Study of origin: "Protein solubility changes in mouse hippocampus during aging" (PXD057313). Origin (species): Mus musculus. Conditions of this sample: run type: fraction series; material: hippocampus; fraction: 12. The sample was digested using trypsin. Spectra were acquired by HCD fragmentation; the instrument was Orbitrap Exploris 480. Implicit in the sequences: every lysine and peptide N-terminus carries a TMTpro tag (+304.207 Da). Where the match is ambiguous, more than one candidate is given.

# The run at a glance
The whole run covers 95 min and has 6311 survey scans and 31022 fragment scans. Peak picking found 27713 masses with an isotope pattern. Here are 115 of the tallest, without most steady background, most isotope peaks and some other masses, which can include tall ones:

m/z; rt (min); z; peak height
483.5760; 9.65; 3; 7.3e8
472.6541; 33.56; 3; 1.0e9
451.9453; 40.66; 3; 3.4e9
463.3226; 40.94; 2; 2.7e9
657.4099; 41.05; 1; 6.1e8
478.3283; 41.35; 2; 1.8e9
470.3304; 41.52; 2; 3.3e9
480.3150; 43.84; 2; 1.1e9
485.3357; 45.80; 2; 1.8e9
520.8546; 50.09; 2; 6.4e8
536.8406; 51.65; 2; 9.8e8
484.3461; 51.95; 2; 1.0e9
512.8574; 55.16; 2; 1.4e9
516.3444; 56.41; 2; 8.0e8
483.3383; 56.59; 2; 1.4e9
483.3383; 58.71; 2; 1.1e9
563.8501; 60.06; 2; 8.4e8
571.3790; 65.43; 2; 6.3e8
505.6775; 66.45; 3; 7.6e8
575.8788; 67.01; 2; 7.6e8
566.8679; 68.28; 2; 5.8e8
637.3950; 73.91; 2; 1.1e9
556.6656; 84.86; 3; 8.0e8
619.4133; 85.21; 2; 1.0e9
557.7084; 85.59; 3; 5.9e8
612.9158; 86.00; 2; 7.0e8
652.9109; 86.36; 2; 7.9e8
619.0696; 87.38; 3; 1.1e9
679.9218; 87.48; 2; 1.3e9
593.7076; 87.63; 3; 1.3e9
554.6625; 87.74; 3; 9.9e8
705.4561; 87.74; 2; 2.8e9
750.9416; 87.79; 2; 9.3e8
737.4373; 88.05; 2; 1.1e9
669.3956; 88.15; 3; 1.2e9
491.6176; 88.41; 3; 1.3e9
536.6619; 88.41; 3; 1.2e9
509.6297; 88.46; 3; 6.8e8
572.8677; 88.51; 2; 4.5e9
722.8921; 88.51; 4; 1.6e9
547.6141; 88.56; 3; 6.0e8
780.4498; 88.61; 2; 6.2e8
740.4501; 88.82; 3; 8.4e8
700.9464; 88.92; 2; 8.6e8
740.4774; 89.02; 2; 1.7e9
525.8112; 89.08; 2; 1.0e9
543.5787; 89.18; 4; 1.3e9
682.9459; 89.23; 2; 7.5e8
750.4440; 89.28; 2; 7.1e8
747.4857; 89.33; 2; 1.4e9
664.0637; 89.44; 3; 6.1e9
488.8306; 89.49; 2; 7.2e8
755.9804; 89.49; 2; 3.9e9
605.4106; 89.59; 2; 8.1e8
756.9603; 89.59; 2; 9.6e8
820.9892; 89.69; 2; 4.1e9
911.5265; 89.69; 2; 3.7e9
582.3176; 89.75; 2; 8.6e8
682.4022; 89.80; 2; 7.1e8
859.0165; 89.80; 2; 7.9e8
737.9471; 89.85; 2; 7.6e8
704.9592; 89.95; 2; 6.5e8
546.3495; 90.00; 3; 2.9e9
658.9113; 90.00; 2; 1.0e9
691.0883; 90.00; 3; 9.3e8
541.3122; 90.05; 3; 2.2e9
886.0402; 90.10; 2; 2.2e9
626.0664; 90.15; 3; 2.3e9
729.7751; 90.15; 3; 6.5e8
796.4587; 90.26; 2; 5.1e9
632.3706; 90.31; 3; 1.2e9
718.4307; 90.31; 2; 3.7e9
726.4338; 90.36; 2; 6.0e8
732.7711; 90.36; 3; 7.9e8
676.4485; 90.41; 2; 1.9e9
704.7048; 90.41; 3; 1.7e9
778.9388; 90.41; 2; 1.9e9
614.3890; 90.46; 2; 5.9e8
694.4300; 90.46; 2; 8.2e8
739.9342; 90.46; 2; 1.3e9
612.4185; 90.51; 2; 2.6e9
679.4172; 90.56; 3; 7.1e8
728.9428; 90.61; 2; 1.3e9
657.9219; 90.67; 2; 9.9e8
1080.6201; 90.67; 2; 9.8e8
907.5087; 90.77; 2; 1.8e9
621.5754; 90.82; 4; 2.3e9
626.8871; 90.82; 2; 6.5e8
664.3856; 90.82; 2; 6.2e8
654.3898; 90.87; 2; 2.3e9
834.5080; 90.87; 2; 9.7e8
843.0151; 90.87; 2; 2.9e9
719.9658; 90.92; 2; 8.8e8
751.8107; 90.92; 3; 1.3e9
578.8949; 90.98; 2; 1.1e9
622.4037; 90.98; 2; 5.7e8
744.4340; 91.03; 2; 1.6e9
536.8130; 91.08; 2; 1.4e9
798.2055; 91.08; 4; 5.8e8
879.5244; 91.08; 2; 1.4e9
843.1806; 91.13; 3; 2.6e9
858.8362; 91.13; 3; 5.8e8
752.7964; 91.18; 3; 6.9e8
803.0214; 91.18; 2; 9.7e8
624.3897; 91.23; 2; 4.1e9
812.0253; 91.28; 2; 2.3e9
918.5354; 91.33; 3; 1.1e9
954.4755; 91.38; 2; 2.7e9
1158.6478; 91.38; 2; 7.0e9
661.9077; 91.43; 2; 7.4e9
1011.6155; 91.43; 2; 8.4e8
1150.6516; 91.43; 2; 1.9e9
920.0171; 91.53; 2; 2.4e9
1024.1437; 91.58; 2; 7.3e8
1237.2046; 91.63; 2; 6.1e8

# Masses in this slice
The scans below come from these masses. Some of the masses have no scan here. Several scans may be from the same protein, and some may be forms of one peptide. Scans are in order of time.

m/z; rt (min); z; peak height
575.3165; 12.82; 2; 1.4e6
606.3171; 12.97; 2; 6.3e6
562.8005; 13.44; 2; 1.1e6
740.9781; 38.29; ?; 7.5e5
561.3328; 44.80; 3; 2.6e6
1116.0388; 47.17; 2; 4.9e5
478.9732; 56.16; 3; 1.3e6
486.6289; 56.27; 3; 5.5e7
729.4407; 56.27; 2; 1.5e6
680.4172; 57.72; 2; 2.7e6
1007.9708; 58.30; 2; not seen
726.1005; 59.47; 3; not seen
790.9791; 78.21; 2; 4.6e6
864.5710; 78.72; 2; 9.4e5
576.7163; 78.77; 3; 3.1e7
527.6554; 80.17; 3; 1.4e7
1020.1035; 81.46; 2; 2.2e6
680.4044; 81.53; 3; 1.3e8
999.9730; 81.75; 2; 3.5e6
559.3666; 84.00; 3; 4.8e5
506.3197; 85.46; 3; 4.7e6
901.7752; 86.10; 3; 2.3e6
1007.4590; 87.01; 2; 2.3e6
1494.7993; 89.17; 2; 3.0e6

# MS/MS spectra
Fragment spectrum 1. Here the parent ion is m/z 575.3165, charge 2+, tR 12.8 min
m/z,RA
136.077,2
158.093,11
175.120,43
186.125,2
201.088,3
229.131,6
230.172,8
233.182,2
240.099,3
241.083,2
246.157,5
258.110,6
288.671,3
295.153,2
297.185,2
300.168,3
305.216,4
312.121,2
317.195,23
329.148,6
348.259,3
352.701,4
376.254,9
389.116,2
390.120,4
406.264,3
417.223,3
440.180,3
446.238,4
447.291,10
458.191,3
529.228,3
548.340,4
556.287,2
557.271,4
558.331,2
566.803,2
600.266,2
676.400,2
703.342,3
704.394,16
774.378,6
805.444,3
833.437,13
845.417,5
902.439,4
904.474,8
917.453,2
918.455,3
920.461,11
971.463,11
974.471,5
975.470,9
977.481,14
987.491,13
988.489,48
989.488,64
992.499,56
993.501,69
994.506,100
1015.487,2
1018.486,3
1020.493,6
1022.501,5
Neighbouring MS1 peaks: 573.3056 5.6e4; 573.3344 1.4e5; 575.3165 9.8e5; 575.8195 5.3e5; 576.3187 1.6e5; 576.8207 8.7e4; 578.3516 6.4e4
Peak labels: 175.120 = y1 +R | 246.157 = y2 +A | 317.195 = y3 +A | 446.238 = y4 +E | 703.342 = y6 +EQ | 774.378 = y7 +A | 376.254 = b1 +A | 447.291 = b2 +A | 704.394 = b4 +EQ | 833.437 = b5 +E | 904.474 = b6 +A | 158.093 = y1-NH3 | 229.131 = y2-NH3 | 300.168 = y3-NH3 | 556.287 = y5-H2O | 557.271 = y5-NH3 | 348.259 = a1 | 548.340 = a3 | 676.400 = a4 | 805.444 = a5 | 566.803 = parent-NH3++ | 329.148 = internal AEQ | 458.191 = internal AEQE | 305.216 = whole tag
Call: AAEQEAAR
Confidence: 99%
Protein: N-acetylaspartate synthetase (Nat8l, Q3UGX3)

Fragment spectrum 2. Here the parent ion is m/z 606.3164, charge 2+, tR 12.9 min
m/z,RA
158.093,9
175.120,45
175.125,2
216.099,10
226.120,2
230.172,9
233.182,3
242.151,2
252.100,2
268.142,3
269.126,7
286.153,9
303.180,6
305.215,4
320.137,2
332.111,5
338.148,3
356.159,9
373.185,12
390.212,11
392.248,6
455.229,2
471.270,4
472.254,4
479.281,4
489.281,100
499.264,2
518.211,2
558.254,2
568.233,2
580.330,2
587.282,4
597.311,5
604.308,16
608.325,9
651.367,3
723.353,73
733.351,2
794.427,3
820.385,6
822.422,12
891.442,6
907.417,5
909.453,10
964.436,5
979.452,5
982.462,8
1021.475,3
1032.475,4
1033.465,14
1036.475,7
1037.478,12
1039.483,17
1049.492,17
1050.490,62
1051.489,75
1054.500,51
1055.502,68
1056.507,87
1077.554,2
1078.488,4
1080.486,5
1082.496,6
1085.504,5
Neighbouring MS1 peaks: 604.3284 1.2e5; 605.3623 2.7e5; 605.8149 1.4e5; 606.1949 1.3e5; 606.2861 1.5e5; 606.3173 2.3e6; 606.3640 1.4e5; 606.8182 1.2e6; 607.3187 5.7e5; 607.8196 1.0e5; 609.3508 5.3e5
Peak labels: 175.120 = y1 +R | 303.180 = y2 +Q | 390.212 = y3 +S | 489.281 = y4 +V | 604.308 = y5 +D | 733.351 = y6 +E | 820.385 = y7 +S | 392.248 = b1 +S | 479.281 = b2 +S | 608.325 = b3 +E | 723.353 = b4 +D | 822.422 = b5 +V | 909.453 = b6 +S | 158.093 = y1-NH3 | 286.153 = y2-NH3 | 373.185 = y3-NH3 | 471.270 = y4-H2O | 472.254 = y4-NH3 | 587.282 = y5-NH3 | 891.442 = b6-H2O | 580.330 = a3 | 794.427 = a5 | 597.311 = parent-H2O++ | 332.111 = internal SED | 305.215 = whole tag
Call: SSEDVSQR
Confidence: 99%
Protein: MAP kinase-activating death domain protein (Madd, Q80U28)

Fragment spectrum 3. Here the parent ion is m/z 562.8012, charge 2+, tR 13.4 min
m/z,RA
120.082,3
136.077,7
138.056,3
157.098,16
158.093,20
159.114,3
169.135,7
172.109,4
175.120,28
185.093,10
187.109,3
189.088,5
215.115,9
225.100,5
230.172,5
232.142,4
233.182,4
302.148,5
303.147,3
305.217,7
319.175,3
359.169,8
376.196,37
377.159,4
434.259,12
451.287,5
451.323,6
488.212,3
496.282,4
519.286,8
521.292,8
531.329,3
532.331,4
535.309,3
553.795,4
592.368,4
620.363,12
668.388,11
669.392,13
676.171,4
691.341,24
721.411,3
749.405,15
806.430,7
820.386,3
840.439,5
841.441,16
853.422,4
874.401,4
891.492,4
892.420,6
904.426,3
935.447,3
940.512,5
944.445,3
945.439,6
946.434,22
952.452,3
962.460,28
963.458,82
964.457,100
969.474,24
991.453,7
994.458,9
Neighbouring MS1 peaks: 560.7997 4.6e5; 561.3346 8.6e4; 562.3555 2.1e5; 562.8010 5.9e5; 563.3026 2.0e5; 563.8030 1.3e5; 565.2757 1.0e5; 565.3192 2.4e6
Peak labels: 175.120 = y1 +R | 232.142 = y2 +G | 319.175 = y3 +S | 376.196 = y4 +G | 691.341 = y7 +SVE | 434.259 = b1 +E | 521.292 = b2 +S | 620.363 = b3 +V | 749.405 = b4 +E | 806.430 = b5 +G | 158.093 = y1-NH3 | 215.115 = y2-NH3 | 302.148 = y3-NH3 | 359.169 = y4-NH3 | 488.212 = y5-NH3 | 592.368 = a3 | 721.411 = a4 | 553.795 = parent-H2O++ | 305.217 = whole tag
Call: ESVEGSGR
Confidence: 99%
Protein: Sterile alpha motif domain-containing protein 14 (Samd14, Q8K070)

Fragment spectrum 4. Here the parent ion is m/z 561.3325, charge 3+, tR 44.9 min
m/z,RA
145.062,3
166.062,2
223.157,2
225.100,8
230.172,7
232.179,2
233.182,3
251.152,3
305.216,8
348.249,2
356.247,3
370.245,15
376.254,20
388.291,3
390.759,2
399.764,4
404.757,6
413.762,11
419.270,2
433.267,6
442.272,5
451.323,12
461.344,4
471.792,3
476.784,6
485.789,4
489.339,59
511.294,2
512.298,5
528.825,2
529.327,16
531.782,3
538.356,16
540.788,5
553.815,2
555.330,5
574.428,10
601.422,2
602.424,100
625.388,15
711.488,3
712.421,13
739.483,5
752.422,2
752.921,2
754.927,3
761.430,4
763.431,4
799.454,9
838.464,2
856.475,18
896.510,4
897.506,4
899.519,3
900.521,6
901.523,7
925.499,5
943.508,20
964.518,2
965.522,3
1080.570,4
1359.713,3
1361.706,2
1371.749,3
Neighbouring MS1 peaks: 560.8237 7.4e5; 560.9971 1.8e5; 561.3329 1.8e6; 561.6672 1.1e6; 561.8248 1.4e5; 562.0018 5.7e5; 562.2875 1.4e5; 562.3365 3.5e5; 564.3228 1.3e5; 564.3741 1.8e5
Peak labels: 451.323 = y1 +K | 538.356 = y2 +S | 625.388 = y3 +S | 712.421 = y4 +S | 799.454 = y5 +S | 856.475 = y6 +G | 943.508 = y7 +S | 1080.570 = y8 +H | 540.788 = y8++ | 376.254 = b1 +A | 489.339 = b2 +L | 602.424 = b3 +L | 739.483 = b4 +H | 370.245 = b4++ | 413.762 = b5++ +S | 442.272 = b6++ +G | 485.789 = b7++ +S | 838.464 = y6-H2O | 925.499 = y7-H2O | 531.782 = y8-H2O++ | 404.757 = b5-H2O++ | 433.267 = b6-H2O++ | 476.784 = b7-H2O++ | 461.344 = a2 | 574.428 = a3 | 711.488 = a4 | 555.330 = parent-H2O+++ | 145.062 = internal SG | 223.157 = internal LH-CO | 225.100 = internal HS | 251.152 = internal LH | 305.216 = whole tag
Call: ALLHSGSSSSK
Confidence: 99%
Protein: Centrosomal protein of 170 kDa (Cep170, Q6A065)

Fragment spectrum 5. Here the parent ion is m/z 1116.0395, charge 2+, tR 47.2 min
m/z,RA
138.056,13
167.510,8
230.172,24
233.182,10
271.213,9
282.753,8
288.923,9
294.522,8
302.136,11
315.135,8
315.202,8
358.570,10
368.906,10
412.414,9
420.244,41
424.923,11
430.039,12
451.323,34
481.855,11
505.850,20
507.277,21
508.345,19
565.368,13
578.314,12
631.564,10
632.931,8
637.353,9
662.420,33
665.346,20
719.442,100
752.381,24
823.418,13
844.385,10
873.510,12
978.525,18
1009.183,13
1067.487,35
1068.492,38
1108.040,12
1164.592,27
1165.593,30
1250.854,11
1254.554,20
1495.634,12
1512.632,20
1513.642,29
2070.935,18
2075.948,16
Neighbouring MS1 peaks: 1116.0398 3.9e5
Peak labels: 451.323 = y1 +K | 508.345 = y2 +G | 565.368 = y3 +G | 662.420 = y4 +P | 719.442 = y5 +G | 978.525 = y8 +GSD | 1164.592 = y10 +GE | 420.244 = b1 +D | 507.277 = b2 +S | 578.314 = b3 +A | 665.346 = b4 +S | 752.381 = b5 +S | 823.418 = b6 +A | 1067.487 = b8 +ED | 1512.632 = b13 | 637.353 = a4 | 1068.492 = b8 M+1 | 1165.593 = y10 M+1 | 1513.642 = b13 M+1
Call: DSASSAEDGEGSDGPGGK
Confidence: 99%
Protein: Sterile alpha motif domain-containing protein 14 (Samd14, Q8K070)

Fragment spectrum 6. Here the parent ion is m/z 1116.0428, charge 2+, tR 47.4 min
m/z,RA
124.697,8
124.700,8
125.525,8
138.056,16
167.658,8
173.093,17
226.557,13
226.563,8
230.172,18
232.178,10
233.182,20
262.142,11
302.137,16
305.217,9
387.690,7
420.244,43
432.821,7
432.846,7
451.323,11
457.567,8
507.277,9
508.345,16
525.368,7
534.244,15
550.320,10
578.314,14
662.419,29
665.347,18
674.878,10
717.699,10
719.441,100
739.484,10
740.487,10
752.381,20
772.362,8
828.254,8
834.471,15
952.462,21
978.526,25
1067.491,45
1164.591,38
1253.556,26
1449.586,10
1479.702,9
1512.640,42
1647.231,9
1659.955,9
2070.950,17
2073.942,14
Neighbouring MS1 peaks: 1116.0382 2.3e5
The same precursor as scan 5 and at about the same time. Recurring here: that scan's b8, b13, y1, y2, y4, y5, y8 and y10.
Peak labels: 451.323 = y1 +K | 508.345 = y2 +G | 662.419 = y4 +PG | 719.441 = y5 +G | 834.471 = y6 +D | 978.526 = y8 +GS | 1164.591 = y10 +GE | 1479.702 = y13 +AED | 420.244 = b1 +D | 507.277 = b2 +S | 578.314 = b3 +A | 665.347 = b4 +S | 752.381 = b5 +S | 952.462 = b7 +AE | 1067.491 = b8 +D | 1253.556 = b10 +GE | 1512.640 = b13 +GSD | 550.320 = a3 | 305.217 = whole tag
Call: DSASSAEDGEGSDGPGGK
Confidence: 99%
Protein: Sterile alpha motif domain-containing protein 14 (Samd14, Q8K070)

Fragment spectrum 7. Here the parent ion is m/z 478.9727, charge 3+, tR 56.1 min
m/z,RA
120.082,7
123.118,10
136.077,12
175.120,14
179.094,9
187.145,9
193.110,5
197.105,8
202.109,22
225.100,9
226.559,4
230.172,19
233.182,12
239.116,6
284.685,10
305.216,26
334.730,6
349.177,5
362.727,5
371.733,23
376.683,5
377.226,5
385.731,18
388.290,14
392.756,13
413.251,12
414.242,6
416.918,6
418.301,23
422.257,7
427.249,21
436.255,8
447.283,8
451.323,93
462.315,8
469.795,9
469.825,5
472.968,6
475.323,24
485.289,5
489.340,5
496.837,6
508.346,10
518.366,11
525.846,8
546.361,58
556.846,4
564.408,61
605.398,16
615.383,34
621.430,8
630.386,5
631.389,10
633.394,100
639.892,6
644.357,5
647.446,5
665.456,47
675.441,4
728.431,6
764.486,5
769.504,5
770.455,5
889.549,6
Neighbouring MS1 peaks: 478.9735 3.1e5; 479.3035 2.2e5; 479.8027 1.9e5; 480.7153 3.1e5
Peak labels: 451.323 = y1 +K | 564.408 = y2 +L | 665.456 = y3 +T | 889.549 = y5 +SH | 418.301 = b1 +L | 475.323 = b2 +G | 546.361 = b3 +A | 633.394 = b4 +S | 770.455 = b5 +H | 385.731 = b5++ | 436.255 = b6++ +T | 647.446 = y3-H2O | 392.756 = y4-H2O++ | 615.383 = b4-H2O | 427.249 = b6-H2O++ | 518.366 = a3 | 605.398 = a4 | 472.968 = parent-H2O+++ | 197.105 = internal SH-CO | 225.100 = internal SH | 239.116 = internal HT | 305.216 = whole tag
Call: LGASHTLK
Confidence: 99%
Protein: Leukocyte elastase inhibitor B (Serpinb1b, Q8VHP7)

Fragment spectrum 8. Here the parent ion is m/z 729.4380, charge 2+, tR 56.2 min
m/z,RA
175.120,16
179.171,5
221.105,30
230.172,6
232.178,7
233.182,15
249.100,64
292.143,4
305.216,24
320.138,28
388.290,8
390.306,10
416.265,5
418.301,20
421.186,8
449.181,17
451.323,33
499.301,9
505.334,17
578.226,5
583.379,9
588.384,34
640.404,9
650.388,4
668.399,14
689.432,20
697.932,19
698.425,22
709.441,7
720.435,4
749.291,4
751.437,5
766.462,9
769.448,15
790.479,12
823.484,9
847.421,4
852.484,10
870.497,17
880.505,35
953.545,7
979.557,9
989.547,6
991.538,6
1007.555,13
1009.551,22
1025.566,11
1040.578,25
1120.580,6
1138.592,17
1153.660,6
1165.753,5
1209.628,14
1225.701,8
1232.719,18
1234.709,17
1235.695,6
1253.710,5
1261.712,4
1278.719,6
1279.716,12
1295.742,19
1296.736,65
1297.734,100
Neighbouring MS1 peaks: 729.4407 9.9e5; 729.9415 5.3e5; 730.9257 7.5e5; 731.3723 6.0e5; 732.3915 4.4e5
Peak labels: 451.323 = y1 +K | 588.384 = y2 +H | 689.432 = y3 +T | 790.479 = y4 +T | 953.545 = y5 +Y | 1040.578 = y6 +S | 418.301 = b1 +L | 505.334 = b2 +S | 668.399 = b3 +Y | 769.448 = b4 +T | 870.497 = b5 +T | 1007.555 = b6 +H | 650.388 = b3-H2O | 751.437 = b4-H2O | 852.484 = b5-H2O | 989.547 = b6-H2O | 390.306 = a1 | 640.404 = a3 | 979.557 = a6 | 720.435 = parent-H2O++ | 305.216 = whole tag
Call: LSYTTHK
Confidence: 99%
Protein: Brain-enriched guanylate kinase-associated protein (Begain, Q68EF6)

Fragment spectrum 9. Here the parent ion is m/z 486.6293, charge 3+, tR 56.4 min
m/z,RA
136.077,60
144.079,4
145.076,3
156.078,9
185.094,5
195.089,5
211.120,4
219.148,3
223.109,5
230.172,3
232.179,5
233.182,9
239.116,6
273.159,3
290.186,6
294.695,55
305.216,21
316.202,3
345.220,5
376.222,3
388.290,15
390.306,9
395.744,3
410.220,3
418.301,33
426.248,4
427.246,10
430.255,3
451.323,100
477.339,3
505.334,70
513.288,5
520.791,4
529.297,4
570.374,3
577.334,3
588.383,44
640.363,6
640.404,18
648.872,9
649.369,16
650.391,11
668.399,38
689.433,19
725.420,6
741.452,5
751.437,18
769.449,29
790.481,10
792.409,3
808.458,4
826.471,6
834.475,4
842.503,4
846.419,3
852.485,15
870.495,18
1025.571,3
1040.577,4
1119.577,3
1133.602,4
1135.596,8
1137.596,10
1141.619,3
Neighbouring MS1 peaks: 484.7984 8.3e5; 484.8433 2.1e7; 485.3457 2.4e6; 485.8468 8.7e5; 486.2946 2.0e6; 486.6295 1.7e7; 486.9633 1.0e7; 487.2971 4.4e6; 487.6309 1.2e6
The same neutral mass as scan 8, in a different charge state and at about the same time. Recurring here: that scan's b3, b4, b5, y1, y2, y3, y4 and y6.
Peak labels: 451.323 = y1 +K | 588.383 = y2 +H | 294.695 = y2++ | 689.433 = y3 +T | 345.220 = y3++ | 790.481 = y4 +T | 395.744 = y4++ | 1040.577 = y6 +SY | 520.791 = y6++ | 418.301 = b1 +L | 505.334 = b2 +S | 668.399 = b3 +Y | 769.449 = b4 +T | 870.495 = b5 +T | 570.374 = y2-H2O | 650.391 = b3-H2O | 751.437 = b4-H2O | 852.485 = b5-H2O | 390.306 = a1 | 477.339 = a2 | 640.404 = a3 | 741.452 = a4 | 842.503 = a5 | 211.120 = internal TH-CO | 239.116 = internal TH | 136.077 = Imm-Y | 305.216 = whole tag
Call: LSYTTHK
Confidence: 99%
Protein: Brain-enriched guanylate kinase-associated protein (Begain, Q68EF6)

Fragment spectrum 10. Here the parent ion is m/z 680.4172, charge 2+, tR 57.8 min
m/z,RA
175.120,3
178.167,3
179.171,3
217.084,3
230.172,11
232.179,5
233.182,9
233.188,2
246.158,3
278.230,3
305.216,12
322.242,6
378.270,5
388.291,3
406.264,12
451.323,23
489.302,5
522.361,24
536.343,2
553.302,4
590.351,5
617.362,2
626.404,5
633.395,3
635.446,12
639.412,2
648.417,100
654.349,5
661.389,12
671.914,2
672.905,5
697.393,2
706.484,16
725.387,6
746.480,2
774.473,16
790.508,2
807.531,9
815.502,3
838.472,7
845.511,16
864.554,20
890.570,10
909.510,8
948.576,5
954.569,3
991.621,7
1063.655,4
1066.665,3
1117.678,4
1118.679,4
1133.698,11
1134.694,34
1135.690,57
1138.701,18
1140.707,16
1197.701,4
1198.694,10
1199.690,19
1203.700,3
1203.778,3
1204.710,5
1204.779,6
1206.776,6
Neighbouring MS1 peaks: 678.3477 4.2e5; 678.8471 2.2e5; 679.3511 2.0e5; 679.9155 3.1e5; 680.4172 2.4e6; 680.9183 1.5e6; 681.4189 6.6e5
Peak labels: 451.323 = y1 +K | 522.361 = y2 +A | 635.446 = y3 +L | 706.484 = y4 +A | 807.531 = y5 +T | 954.569 = y6 +M[+15.9949] | 406.264 = b1 +T | 553.302 = b2 +M[+15.9949] | 654.349 = b3 +T | 725.387 = b4 +A | 838.472 = b5 +L | 909.510 = b6 +A | 790.508 = y5-NH3 | 890.570 = y6-CH4SO | 489.302 = b2-CH4SO | 590.351 = b3-CH4SO | 661.389 = b4-CH4SO | 774.473 = b5-CH4SO | 845.511 = b6-CH4SO | 378.270 = a1 | 697.393 = a4 | 648.417 = parent-CH4SO++ | 305.216 = whole tag
Call: TM[+15.9949]TALAK
Confidence: 99%
Protein: cAMP-dependent protein kinase type I-beta regulatory subunit (Prkar1b, P12849)

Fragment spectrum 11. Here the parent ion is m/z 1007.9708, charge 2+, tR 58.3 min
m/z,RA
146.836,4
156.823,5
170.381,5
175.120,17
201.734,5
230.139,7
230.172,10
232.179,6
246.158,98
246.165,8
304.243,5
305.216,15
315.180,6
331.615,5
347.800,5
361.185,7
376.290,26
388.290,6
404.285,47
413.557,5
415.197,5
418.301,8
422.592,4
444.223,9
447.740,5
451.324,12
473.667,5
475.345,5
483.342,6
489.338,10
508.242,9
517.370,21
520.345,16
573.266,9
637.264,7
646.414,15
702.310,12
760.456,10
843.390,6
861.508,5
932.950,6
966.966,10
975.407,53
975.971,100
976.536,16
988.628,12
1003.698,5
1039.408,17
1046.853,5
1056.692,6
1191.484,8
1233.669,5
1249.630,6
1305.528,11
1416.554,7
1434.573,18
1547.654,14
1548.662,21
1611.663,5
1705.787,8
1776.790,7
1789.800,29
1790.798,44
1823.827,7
Peak labels: 175.120 = y1 +R | 246.158 = y2 +A | 361.185 = y3 +D | 637.264 = y5 +EM[+15.9949] | 1039.408 = y9 | 1611.663 = y14 | 404.285 = b1 +V | 517.370 = b2 +I | 646.414 = b3 +E | 760.456 = b4 +N | 861.508 = b5 +T | 976.536 = b6 +D | 1249.630 = b9 +GSE | 444.223 = y4-CH4SO | 573.266 = y5-CH4SO | 702.310 = y6-CH4SO | 975.407 = y9-CH4SO | 1191.484 = y11-CH4SO | 1305.528 = y12-CH4SO | 1434.573 = y13-CH4SO | 1547.654 = y14-CH4SO | 1705.787 = b13-CH4SO | 376.290 = a1 | 975.971 = parent-CH4SO++ | 305.216 = whole tag | 1548.662 = y14-CH4SO M+1
Call: VIENTDGSEEEM[+15.9949]DAR
Confidence: 99%
Protein: Myosin-11 (Myh11, O08638)

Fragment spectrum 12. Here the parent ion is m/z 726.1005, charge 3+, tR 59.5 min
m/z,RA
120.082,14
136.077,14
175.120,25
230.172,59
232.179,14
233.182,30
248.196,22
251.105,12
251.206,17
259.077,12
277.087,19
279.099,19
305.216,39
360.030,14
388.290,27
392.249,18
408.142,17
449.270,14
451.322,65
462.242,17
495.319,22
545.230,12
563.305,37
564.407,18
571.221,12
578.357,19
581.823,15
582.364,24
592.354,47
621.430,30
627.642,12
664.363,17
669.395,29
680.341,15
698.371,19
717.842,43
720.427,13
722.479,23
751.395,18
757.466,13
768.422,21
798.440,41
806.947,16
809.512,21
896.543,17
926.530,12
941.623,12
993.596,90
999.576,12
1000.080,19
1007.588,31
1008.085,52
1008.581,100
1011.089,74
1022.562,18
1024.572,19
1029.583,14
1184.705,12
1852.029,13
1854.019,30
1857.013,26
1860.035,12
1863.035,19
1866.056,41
Peak labels: 451.322 = y1 +K | 564.407 = y2 +L | 621.430 = y3 +G | 722.479 = y4 +T | 809.512 = y5 +S | 896.543 = y6 +S | 993.596 = y7 +P | 392.249 = b1 +S | 449.270 = b2 +G | 664.363 = b4 +TN | 751.395 = b5 +S | 592.354 = b6++ +K | 806.947 = b11++ | 798.440 = b11-NH3++ | 720.427 = parent-NH3+++ | 305.216 = whole tag
Call: SGTNSKPSSTGLK
Confidence: 99%
Protein: Ras-related protein Rab-13 (Rab13, Q9DD03)

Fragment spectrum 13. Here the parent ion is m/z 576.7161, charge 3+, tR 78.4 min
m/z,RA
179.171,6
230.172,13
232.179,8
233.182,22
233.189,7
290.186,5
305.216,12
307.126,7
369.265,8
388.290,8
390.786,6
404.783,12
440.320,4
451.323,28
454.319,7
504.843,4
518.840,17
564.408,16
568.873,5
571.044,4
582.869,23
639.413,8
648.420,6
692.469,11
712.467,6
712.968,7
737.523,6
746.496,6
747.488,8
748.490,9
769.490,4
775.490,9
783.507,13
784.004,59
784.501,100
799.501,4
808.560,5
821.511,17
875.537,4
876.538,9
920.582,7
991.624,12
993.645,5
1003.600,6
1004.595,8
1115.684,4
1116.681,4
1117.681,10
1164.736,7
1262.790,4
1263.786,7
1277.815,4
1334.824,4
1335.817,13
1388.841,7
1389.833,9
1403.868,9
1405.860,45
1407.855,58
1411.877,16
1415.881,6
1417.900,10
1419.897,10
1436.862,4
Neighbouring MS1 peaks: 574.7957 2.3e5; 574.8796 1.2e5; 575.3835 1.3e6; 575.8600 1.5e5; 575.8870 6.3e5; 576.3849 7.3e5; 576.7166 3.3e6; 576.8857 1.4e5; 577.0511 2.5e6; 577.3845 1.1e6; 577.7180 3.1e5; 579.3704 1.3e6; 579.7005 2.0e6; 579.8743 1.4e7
Peak labels: 451.323 = y1 +K | 564.408 = y2 +L | 692.469 = y3 +Q | 821.511 = y4 +E | 920.582 = y5 +V | 991.624 = y6 +A | 737.523 = b1 +K | 369.265 = b1++ | 808.560 = b2 +A | 404.783 = b2++ | 454.319 = b3++ +V | 518.840 = b4++ +E | 1164.736 = b5 +Q | 582.869 = b5++ | 1277.815 = b6 +L | 639.413 = b6++ | 571.044 = parent-NH3+++ | 305.216 = whole tag
Call: KAVEQLK
Confidence: 99%
Protein: Guanine nucleotide-binding protein G(I)/G(S)/G(O) subunit gamma-4 (Gng4, P50153)

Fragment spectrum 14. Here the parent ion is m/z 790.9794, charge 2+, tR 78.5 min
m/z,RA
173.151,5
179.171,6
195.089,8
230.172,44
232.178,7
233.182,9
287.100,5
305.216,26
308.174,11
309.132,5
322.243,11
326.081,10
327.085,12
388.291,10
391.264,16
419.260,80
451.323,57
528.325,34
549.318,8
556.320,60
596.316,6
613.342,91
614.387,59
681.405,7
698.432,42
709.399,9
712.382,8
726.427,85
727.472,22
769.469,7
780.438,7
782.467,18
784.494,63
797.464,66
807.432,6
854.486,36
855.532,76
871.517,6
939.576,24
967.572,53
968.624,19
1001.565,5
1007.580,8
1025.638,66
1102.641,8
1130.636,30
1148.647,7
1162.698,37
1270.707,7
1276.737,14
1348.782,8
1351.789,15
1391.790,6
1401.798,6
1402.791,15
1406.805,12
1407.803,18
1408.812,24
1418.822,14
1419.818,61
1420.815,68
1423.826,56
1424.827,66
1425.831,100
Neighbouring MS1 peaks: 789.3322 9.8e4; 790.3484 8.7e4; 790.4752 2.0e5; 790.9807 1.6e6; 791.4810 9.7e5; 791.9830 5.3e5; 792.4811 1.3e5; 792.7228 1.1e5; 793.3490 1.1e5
Peak labels: 451.323 = y1 +K | 614.387 = y2 +Y | 727.472 = y3 +L | 784.494 = y4 +G | 855.532 = y5 +A | 968.624 = y6 +I | 1025.638 = y7 +G | 1162.698 = y8 +H | 419.260 = b1 +N | 556.320 = b2 +H | 613.342 = b3 +G | 726.427 = b4 +I | 797.464 = b5 +A | 854.486 = b6 +G | 967.572 = b7 +L | 1130.636 = b8 +Y | 596.316 = b3-NH3 | 709.399 = b4-NH3 | 780.438 = b5-NH3 | 391.264 = a1 | 528.325 = a2 | 698.432 = a4 | 769.469 = a5 | 939.576 = a7 | 1102.641 = a8 | 782.467 = parent-NH3++ | 195.089 = internal HG | 308.174 = internal HGI | 305.216 = whole tag
Call: NHGIAGLYK
Confidence: 99%
Protein: Mitochondrial glutamate carrier 1 (Slc25a22, Q9D6M3)

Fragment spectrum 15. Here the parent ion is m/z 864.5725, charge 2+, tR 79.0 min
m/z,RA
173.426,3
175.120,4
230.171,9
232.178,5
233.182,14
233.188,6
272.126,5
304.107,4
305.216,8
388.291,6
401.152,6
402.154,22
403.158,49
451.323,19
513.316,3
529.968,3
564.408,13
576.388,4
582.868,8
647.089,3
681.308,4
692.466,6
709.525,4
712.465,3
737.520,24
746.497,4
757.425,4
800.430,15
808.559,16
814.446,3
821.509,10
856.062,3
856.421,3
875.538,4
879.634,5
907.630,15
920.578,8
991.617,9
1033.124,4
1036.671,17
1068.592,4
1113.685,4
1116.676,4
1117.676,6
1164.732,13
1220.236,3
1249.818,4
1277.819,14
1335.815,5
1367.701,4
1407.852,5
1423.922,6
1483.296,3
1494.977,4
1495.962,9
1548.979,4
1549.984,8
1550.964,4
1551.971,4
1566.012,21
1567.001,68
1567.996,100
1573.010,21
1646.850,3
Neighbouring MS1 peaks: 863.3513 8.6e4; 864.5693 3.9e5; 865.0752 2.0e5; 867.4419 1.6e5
The same neutral mass as scan 13, in a different charge state. Shared peaks include scan 13's b5++, b6, y1, y2, y3, y4, y5 and y6.
Peak labels: 451.323 = y1 +K | 564.408 = y2 +L | 692.466 = y3 +Q | 821.509 = y4 +E | 920.578 = y5 +V | 991.617 = y6 +A | 737.520 = b1 +K | 808.559 = b2 +A | 907.630 = b3 +V | 1036.671 = b4 +E | 1164.732 = b5 +Q | 582.868 = b5++ | 1277.819 = b6 +L | 709.525 = a1 | 879.634 = a3 | 1249.818 = a6 | 856.062 = parent-NH3++ | 305.216 = whole tag
Call: KAVEQLK
Confidence: 99%
Protein: Guanine nucleotide-binding protein G(I)/G(S)/G(O) subunit gamma-4 (Gng4, P50153)

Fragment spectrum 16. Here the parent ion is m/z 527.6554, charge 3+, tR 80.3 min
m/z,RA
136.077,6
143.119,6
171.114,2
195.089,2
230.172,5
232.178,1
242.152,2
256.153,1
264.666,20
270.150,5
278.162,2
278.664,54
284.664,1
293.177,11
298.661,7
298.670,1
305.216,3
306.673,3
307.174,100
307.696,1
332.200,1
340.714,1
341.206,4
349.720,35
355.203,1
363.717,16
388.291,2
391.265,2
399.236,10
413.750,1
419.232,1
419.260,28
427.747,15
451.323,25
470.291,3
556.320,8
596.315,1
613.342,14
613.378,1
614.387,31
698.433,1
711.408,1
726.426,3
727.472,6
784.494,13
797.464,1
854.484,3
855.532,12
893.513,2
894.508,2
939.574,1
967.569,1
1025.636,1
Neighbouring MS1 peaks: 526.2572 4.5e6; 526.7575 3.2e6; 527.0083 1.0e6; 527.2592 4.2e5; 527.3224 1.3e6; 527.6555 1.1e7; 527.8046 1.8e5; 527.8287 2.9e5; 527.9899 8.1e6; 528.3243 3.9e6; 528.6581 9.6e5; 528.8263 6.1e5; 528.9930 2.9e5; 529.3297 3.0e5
Same neutral mass as scan 14, in a different charge state, but 2 min later. Shared peaks include scan 14's b6, b7, y1, y2, y3, y4, y5 and y7.
Peak labels: 451.323 = y1 +K | 614.387 = y2 +Y | 307.696 = y2++ | 727.472 = y3 +L | 784.494 = y4 +G | 855.532 = y5 +A | 1025.636 = y7 +GI | 419.260 = b1 +N | 556.320 = b2 +H | 278.664 = b2++ | 613.342 = b3 +G | 307.174 = b3++ | 726.426 = b4 +I | 363.717 = b4++ | 797.464 = b5 +A | 399.236 = b5++ | 854.484 = b6 +G | 427.747 = b6++ | 967.569 = b7 +L | 270.150 = b2-NH3++ | 596.315 = b3-NH3 | 298.661 = b3-NH3++ | 355.203 = b4-NH3++ | 419.232 = b6-NH3++ | 391.265 = a1 | 698.433 = a4 | 939.574 = a7 | 143.119 = internal GI-CO | 171.114 = internal GI | 195.089 = internal HG | 242.152 = internal GIA | 136.077 = Imm-Y | 305.216 = whole tag
Call: NHGIAGLYK
Confidence: 99%
Protein: Mitochondrial glutamate carrier 1 (Slc25a22, Q9D6M3)

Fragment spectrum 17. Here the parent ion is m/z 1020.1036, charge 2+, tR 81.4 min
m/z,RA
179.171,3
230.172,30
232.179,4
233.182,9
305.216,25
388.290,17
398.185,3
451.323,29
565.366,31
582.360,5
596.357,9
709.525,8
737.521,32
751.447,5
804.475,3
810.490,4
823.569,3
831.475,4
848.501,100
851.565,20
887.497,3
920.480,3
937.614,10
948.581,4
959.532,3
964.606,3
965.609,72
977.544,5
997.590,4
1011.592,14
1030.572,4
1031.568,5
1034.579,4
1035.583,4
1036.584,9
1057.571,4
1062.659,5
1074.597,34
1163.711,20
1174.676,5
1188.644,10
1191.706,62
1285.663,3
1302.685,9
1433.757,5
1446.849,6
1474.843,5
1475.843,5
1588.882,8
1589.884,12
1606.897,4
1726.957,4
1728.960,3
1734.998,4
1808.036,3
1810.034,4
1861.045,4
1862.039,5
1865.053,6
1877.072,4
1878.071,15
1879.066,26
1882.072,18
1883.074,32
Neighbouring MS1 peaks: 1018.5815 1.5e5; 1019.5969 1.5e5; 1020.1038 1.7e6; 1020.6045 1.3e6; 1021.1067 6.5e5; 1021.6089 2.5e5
Peak labels: 451.323 = y1 +K | 565.366 = y2 +N | 751.447 = y3 +W | 848.501 = y4 +P | 977.544 = y5 +E | 1074.597 = y6 +P | 1188.644 = y7 +N | 1302.685 = y8 +N | 737.521 = b1 +K | 851.565 = b2 +N | 965.609 = b3 +N | 1062.659 = b4 +P | 1191.706 = b5 +E | 596.357 = b5++ | 1474.843 = b7 +PW | 1588.882 = b8 +N | 831.475 = y4-NH3 | 959.532 = y5-H2O | 1057.571 = y6-NH3 | 1285.663 = y8-NH3 | 948.581 = b3-NH3 | 1174.676 = b5-NH3 | 709.525 = a1 | 823.569 = a2 | 937.614 = a3 | 1163.711 = a5 | 1446.849 = a7 | 1011.592 = parent-NH3++ | 398.185 = internal PWN | 305.216 = whole tag | 1475.843 = b7 M+1 | 1589.884 = b8 M+1
Call: KNNPEPWNK
Confidence: 99%
Protein: Cytochrome c oxidase subunit NDUFA4 (Ndufa4, Q62425)

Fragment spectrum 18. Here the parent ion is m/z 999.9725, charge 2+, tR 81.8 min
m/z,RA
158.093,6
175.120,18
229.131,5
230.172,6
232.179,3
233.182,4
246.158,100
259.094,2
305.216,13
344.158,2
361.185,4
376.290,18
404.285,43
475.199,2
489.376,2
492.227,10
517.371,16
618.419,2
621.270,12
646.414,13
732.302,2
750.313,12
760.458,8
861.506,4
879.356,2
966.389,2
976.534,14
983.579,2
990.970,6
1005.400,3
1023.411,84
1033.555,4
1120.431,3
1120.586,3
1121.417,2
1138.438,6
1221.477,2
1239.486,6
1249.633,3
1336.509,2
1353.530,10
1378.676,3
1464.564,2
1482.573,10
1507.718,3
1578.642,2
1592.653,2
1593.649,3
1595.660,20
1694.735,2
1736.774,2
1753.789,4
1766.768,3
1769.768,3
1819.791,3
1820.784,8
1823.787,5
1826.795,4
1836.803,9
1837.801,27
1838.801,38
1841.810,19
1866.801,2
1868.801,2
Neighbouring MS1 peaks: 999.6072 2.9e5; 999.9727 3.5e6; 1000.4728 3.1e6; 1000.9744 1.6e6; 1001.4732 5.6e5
Compared with scan 11, the neutral mass is about 16.00 Da lighter. The peaks in common include scan 11's b3, b4, b5, b6, b9, y1, y2 and y3. Shifted by that mass: that scan's y5 to 621.270, y9 to 1023.411, y14 to 1595.660.
Peak labels: 175.120 = y1 +R | 246.158 = y2 +A | 361.185 = y3 +D | 492.227 = y4 +M | 621.270 = y5 +E | 750.313 = y6 +E | 879.356 = y7 +E | 966.389 = y8 +S | 1023.411 = y9 +G | 1138.438 = y10 +D | 1239.486 = y11 +T | 1353.530 = y12 +N | 1482.573 = y13 +E | 1595.660 = y14 +I | 404.285 = b1 +V | 517.371 = b2 +I | 646.414 = b3 +E | 760.458 = b4 +N | 861.506 = b5 +T | 976.534 = b6 +D | 1033.555 = b7 +G | 1120.586 = b8 +S | 1249.633 = b9 +E | 1378.676 = b10 +E | 1507.718 = b11 +E | 1753.789 = b13 +MD | 158.093 = y1-NH3 | 229.131 = y2-NH3 | 344.158 = y3-NH3 | 475.199 = y4-NH3 | 732.302 = y6-H2O | 1005.400 = y9-H2O | 1120.431 = y10-H2O | 1121.417 = y10-NH3 | 1221.477 = y11-H2O | 1336.509 = y12-NH3 | 1464.564 = y13-H2O | 1578.642 = y14-NH3 | 1736.774 = b13-NH3 | 376.290 = a1 | 489.376 = a2 | 618.419 = a3 | 990.970 = parent-H2O++ | 259.094 = internal EE | 305.216 = whole tag
Call: VIENTDGSEEEMDAR
Confidence: 99%
Protein: Myosin-11 (Myh11, O08638)

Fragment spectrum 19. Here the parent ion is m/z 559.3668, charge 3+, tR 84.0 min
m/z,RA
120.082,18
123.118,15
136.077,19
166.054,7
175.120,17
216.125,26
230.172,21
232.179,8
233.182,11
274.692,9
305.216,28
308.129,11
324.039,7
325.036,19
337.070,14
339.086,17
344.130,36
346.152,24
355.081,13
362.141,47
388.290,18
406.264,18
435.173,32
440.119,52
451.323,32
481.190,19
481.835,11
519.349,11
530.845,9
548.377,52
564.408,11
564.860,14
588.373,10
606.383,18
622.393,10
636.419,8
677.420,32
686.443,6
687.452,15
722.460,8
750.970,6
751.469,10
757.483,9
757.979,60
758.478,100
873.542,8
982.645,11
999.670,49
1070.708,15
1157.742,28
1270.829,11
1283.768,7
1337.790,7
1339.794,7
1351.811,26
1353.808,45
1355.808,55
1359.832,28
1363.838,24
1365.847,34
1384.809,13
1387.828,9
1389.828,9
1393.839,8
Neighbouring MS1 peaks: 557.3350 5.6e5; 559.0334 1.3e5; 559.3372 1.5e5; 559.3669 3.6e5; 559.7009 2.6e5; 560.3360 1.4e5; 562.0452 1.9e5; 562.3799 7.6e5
Peak labels: 451.323 = y1 +K | 548.377 = y2 +P | 274.692 = y2++ | 999.670 = y6 | 1070.708 = y7 +A | 1157.742 = y8 +S | 1270.829 = y9 +I | 406.264 = b1 +T | 519.349 = b2 +I | 606.383 = b3 +S | 677.420 = b4 +A | 873.542 = b6 +PV | 564.860 = b8++ +VR | 687.452 = y3-NH3 | 982.645 = y6-NH3 | 588.373 = b3-H2O | 305.216 = whole tag
Call: TISAPVVRPK
Confidence: 95%
Protein: Protein Mdm4 (Mdm4, O35618)

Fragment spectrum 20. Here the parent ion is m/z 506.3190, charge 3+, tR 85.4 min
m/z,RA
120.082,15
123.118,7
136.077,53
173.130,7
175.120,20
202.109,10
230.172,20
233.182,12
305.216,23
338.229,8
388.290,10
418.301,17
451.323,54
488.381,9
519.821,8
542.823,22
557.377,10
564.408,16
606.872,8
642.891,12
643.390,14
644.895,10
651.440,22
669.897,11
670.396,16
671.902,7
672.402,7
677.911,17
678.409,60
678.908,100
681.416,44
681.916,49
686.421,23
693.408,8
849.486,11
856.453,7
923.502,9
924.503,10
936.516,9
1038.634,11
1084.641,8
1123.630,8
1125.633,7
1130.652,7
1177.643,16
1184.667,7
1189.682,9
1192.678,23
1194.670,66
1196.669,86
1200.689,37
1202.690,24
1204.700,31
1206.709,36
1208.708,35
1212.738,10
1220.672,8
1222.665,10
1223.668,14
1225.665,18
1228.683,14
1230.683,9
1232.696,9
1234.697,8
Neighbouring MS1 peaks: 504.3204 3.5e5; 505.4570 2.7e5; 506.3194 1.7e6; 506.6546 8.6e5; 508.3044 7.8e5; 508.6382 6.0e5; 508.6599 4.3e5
Peak labels: 451.323 = y1 +K | 564.408 = y2 +L | 651.440 = y3 +S | 418.301 = b1 +L | 557.377 = b2-NH3 | 686.421 = b3-NH3 | 849.486 = b4-NH3 | 936.516 = b5-NH3 | 136.077 = Imm-Y | 305.216 = whole tag
Call: LREYSLK
Confidence: 95%
Protein: Death-associated protein kinase 3 (Dapk3, O54784)

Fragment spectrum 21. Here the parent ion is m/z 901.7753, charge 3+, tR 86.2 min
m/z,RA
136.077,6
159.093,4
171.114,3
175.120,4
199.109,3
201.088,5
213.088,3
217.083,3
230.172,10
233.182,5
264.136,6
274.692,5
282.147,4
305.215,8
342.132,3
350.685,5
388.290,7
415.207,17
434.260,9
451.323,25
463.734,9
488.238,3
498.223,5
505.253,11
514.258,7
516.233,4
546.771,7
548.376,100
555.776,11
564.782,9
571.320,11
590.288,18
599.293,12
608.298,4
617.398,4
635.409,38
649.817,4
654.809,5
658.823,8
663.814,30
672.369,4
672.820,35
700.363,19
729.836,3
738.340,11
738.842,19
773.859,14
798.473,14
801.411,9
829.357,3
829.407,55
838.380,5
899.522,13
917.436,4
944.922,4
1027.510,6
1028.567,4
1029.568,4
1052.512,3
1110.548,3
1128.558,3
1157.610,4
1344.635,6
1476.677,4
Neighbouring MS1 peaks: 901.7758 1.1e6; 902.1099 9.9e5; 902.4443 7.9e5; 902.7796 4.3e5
Peak labels: 451.323 = y1 +K | 548.376 = y2 +P | 274.692 = y2++ | 635.409 = y3 +S | 798.473 = y4 +Y | 899.522 = y5 +T | 1028.567 = y6 +E | 1157.610 = y7 +E | 434.260 = b1 +E | 571.320 = b2 +H | 700.363 = b3 +E | 350.685 = b3++ | 829.407 = b4 +E | 415.207 = b4++ | 463.734 = b5++ +P | 1027.510 = b6 +T | 514.258 = b6++ | 1128.558 = b7 +T | 564.782 = b7++ | 608.298 = b8++ +S | 1344.635 = b9 +E | 672.820 = b9++ | 738.340 = b10++ +M | 773.859 = b11++ +A | 838.380 = b12++ +E | 617.398 = y3-H2O | 505.253 = b6-H2O++ | 1110.548 = b7-H2O | 555.776 = b7-H2O++ | 599.293 = b8-H2O++ | 663.814 = b9-H2O++ | 672.369 = a3 | 801.411 = a4 | 171.114 = internal PT-CO | 199.109 = internal PT | 201.088 = internal AE | 217.083 = internal SE | 516.233 = internal PTTSE | 136.077 = Imm-Y | 305.215 = whole tag | 738.842 = b10++ M+1 | 1029.568 = y6 M+1
Call: EHEEPTTSEMAEETYSPK
Confidence: 99%
Protein: Insulin-like growth factor-binding protein 5 (Igfbp5, Q07079)

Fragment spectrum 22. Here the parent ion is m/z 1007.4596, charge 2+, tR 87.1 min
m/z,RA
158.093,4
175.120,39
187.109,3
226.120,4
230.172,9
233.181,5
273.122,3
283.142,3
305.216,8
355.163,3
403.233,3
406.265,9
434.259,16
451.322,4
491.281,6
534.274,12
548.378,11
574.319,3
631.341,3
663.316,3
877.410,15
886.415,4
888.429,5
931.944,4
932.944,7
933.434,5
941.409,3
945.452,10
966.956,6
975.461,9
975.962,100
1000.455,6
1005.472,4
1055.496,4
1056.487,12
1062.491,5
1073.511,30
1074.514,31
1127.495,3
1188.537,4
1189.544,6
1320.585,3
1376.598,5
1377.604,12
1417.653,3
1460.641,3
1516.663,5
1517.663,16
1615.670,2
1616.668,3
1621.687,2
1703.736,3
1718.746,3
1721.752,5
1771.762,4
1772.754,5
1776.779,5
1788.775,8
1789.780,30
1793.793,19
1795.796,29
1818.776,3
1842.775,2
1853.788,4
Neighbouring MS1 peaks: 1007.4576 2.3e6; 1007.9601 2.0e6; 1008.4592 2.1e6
Peak labels: 175.120 = y1 +R | 403.233 = y3 +ID | 534.274 = y4 +M | 663.316 = y5 +E | 888.429 = y7 +PQ | 945.452 = y8 +G | 1073.511 = y9 +Q | 1188.537 = y10 +D | 1376.598 = y12 +GM | 434.259 = b1 +E | 491.281 = b2 +G | 941.409 = b6 | 158.093 = y1-NH3 | 273.122 = y2-NH3 | 1055.496 = y9-H2O | 1056.487 = y9-NH3 | 1516.663 = y14-CH4SO | 574.319 = b3-CH4SO | 631.341 = b4-CH4SO | 877.410 = b6-CH4SO | 1005.472 = b7-CH4SO | 1062.491 = b8-CH4SO | 406.265 = a1 | 975.461 = parent-CH4SO++ | 283.142 = internal QGP | 355.163 = internal PQE | 305.216 = whole tag | 1074.514 = y9 M+1 | 1189.544 = y10 M+1
Call: EGM[+15.9949]GMDQGPQEMIDR
Confidence: 95%
Protein: MAP kinase-activating death domain protein (Madd, Q80U28)

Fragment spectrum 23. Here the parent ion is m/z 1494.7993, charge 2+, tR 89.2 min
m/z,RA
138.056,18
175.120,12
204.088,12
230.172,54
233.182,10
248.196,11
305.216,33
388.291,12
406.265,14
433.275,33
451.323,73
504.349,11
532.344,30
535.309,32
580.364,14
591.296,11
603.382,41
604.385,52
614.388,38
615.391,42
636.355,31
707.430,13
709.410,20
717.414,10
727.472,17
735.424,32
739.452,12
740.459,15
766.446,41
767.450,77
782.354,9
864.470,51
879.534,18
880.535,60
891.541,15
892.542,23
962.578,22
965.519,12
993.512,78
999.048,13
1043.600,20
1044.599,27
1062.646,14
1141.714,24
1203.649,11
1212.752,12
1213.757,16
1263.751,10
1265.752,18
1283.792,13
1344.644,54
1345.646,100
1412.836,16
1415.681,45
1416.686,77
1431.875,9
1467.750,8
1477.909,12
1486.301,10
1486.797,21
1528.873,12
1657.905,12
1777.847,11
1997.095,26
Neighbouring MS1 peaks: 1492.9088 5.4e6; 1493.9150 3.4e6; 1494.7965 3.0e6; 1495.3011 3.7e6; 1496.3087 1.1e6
Peak labels: 451.323 = y1 +K | 580.364 = y2 +E | 709.410 = y3 +E | 1141.714 = y4 +K | 1212.752 = y5 +A | 1283.792 = y6 +A | 1412.836 = y7 +E | 406.265 = b1 +T | 535.309 = b2 +E | 636.355 = b3 +T | 735.424 = b4 +V | 864.470 = b5 +E | 993.512 = b6 +E | 1203.649 = b8 +PL | 717.414 = b4-H2O | 707.430 = a4 | 965.519 = a6 | 305.216 = whole tag | 1213.757 = y5 M+1
Call: TETVEEPLEEDEAAKEEK
Confidence: 99%
Protein: Endoplasmin (Hsp90b1, P08113)

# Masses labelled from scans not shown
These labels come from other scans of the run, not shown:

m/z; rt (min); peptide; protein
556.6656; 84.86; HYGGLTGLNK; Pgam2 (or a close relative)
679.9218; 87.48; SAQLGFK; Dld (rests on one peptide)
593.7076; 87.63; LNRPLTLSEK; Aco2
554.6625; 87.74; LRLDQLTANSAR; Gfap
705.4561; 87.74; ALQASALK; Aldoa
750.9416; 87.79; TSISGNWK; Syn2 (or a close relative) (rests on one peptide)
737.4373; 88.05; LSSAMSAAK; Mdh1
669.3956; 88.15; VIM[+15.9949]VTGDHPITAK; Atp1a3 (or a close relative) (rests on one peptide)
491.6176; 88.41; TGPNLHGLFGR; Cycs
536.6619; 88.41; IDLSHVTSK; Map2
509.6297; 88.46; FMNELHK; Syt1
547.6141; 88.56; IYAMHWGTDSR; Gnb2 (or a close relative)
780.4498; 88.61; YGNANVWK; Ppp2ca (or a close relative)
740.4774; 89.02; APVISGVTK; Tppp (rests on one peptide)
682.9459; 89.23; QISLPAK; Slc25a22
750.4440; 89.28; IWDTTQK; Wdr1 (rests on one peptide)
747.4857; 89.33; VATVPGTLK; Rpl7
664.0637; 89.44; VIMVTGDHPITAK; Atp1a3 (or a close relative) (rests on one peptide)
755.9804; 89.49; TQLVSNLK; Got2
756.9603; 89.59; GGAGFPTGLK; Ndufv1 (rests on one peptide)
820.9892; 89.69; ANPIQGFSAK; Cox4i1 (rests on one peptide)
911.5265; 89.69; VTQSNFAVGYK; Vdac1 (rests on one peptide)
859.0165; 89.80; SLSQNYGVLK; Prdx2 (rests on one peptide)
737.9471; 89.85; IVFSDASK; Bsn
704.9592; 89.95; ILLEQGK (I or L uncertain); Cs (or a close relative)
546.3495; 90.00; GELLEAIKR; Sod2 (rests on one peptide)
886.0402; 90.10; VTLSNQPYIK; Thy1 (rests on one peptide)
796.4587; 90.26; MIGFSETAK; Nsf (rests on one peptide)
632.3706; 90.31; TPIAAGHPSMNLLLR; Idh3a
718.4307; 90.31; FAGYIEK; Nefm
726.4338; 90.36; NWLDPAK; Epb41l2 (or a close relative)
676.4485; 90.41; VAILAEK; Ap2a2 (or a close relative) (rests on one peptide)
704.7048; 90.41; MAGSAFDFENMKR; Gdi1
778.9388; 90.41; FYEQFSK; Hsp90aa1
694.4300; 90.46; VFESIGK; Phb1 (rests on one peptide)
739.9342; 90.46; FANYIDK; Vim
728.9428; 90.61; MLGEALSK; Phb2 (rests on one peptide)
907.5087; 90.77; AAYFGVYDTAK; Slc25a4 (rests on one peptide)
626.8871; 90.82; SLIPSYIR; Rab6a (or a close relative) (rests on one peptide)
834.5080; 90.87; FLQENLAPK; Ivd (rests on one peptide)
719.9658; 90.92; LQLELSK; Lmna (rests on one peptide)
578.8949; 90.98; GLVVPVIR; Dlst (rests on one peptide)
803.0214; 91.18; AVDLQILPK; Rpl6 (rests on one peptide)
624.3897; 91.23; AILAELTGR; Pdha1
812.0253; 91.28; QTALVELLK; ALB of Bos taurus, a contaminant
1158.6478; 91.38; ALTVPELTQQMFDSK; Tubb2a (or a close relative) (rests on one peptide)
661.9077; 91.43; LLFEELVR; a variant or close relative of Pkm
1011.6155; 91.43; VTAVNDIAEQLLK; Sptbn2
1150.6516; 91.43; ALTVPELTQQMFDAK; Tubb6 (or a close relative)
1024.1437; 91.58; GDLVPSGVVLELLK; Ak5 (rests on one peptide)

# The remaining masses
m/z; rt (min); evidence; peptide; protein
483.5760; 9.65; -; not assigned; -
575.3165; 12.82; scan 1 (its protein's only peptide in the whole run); AAEQEAAR; Nat8l (rests on one peptide)
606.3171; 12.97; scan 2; SSEDVSQR; Madd
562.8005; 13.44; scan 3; ESVEGSGR; Samd14
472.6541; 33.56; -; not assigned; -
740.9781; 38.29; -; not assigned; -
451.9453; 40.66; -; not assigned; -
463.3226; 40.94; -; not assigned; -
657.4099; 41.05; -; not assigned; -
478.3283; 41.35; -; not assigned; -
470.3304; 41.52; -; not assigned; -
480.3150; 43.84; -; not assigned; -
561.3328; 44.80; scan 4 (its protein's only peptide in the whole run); ALLHSGSSSSK; Cep170 (rests on one peptide)
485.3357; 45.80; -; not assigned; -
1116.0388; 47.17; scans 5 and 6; DSASSAEDGEGSDGPGGK; Samd14
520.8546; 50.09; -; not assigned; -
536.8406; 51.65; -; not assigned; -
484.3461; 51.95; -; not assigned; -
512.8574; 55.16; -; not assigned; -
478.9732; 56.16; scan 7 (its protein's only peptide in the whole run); LGASHTLK; Serpinb1b (rests on one peptide)
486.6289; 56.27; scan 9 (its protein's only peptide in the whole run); LSYTTHK; Begain (rests on one peptide)
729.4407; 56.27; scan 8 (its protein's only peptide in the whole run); LSYTTHK; Begain (rests on one peptide)
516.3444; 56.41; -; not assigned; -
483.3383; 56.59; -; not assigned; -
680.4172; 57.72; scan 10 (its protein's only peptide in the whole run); TM[+15.9949]TALAK; Prkar1b (rests on one peptide)
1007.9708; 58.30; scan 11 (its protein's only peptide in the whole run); VIENTDGSEEEM[+15.9949]DAR; Myh11 (rests on one peptide)
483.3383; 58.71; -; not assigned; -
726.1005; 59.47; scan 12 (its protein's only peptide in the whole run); SGTNSKPSSTGLK; Rab13 (rests on one peptide)
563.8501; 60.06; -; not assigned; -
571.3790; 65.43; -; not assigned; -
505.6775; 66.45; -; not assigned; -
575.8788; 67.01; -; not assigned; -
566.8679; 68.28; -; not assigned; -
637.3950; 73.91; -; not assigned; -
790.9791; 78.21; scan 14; NHGIAGLYK; Slc25a22
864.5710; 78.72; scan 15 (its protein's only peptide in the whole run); KAVEQLK; Gng4 (rests on one peptide)
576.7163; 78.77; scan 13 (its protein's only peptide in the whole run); KAVEQLK; Gng4 (rests on one peptide)
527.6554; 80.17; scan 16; NHGIAGLYK; Slc25a22
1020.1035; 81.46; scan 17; KNNPEPWNK; Ndufa4
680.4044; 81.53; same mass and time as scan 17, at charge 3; KNNPEPWNK; Ndufa4
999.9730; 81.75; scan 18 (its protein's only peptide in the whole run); VIENTDGSEEEMDAR; Myh11 (rests on one peptide)
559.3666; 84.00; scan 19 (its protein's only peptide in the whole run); TISAPVVRPK; Mdm4 (rests on one peptide)
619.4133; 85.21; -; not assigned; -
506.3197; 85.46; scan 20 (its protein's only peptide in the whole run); LREYSLK; Dapk3 (rests on one peptide)
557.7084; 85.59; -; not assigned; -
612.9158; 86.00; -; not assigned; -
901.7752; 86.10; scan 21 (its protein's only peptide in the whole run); EHEEPTTSEMAEETYSPK; Igfbp5 (rests on one peptide)
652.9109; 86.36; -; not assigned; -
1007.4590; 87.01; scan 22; EGM[+15.9949]GMDQGPQEMIDR; Madd
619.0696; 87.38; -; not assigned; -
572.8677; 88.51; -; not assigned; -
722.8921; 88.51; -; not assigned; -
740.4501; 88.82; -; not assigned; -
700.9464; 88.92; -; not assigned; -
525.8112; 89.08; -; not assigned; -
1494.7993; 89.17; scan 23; TETVEEPLEEDEAAKEEK; Hsp90b1
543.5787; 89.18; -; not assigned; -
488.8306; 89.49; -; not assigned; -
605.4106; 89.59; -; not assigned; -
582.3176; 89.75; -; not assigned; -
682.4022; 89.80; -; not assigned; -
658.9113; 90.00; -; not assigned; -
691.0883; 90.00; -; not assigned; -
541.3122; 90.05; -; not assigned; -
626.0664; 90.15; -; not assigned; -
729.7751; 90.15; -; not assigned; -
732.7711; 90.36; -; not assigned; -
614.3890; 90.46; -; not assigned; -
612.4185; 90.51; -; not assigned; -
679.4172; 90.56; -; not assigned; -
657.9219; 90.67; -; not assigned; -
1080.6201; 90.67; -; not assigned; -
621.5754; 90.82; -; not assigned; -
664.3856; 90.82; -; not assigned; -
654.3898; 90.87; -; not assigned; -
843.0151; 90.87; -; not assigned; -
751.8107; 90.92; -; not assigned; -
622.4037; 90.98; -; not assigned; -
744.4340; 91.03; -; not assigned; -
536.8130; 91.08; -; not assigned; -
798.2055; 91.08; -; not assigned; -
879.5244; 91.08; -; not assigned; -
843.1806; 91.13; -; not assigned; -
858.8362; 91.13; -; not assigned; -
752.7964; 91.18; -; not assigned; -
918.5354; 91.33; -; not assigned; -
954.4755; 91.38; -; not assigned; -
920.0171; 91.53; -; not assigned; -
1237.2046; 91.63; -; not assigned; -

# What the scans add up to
- Scans 2 and 22: 2 peptides of MAP kinase-activating death domain protein (Madd, Q80U28). These scans cover residues 1270-1277 and 1333-1347 of its 1577 residues.
- Scans 3, 5 and 6: 2 peptides of Sterile alpha motif domain-containing protein 14 (Samd14, Q8K070). These scans cover residues 53-70 and 222-229 of its 417 residues.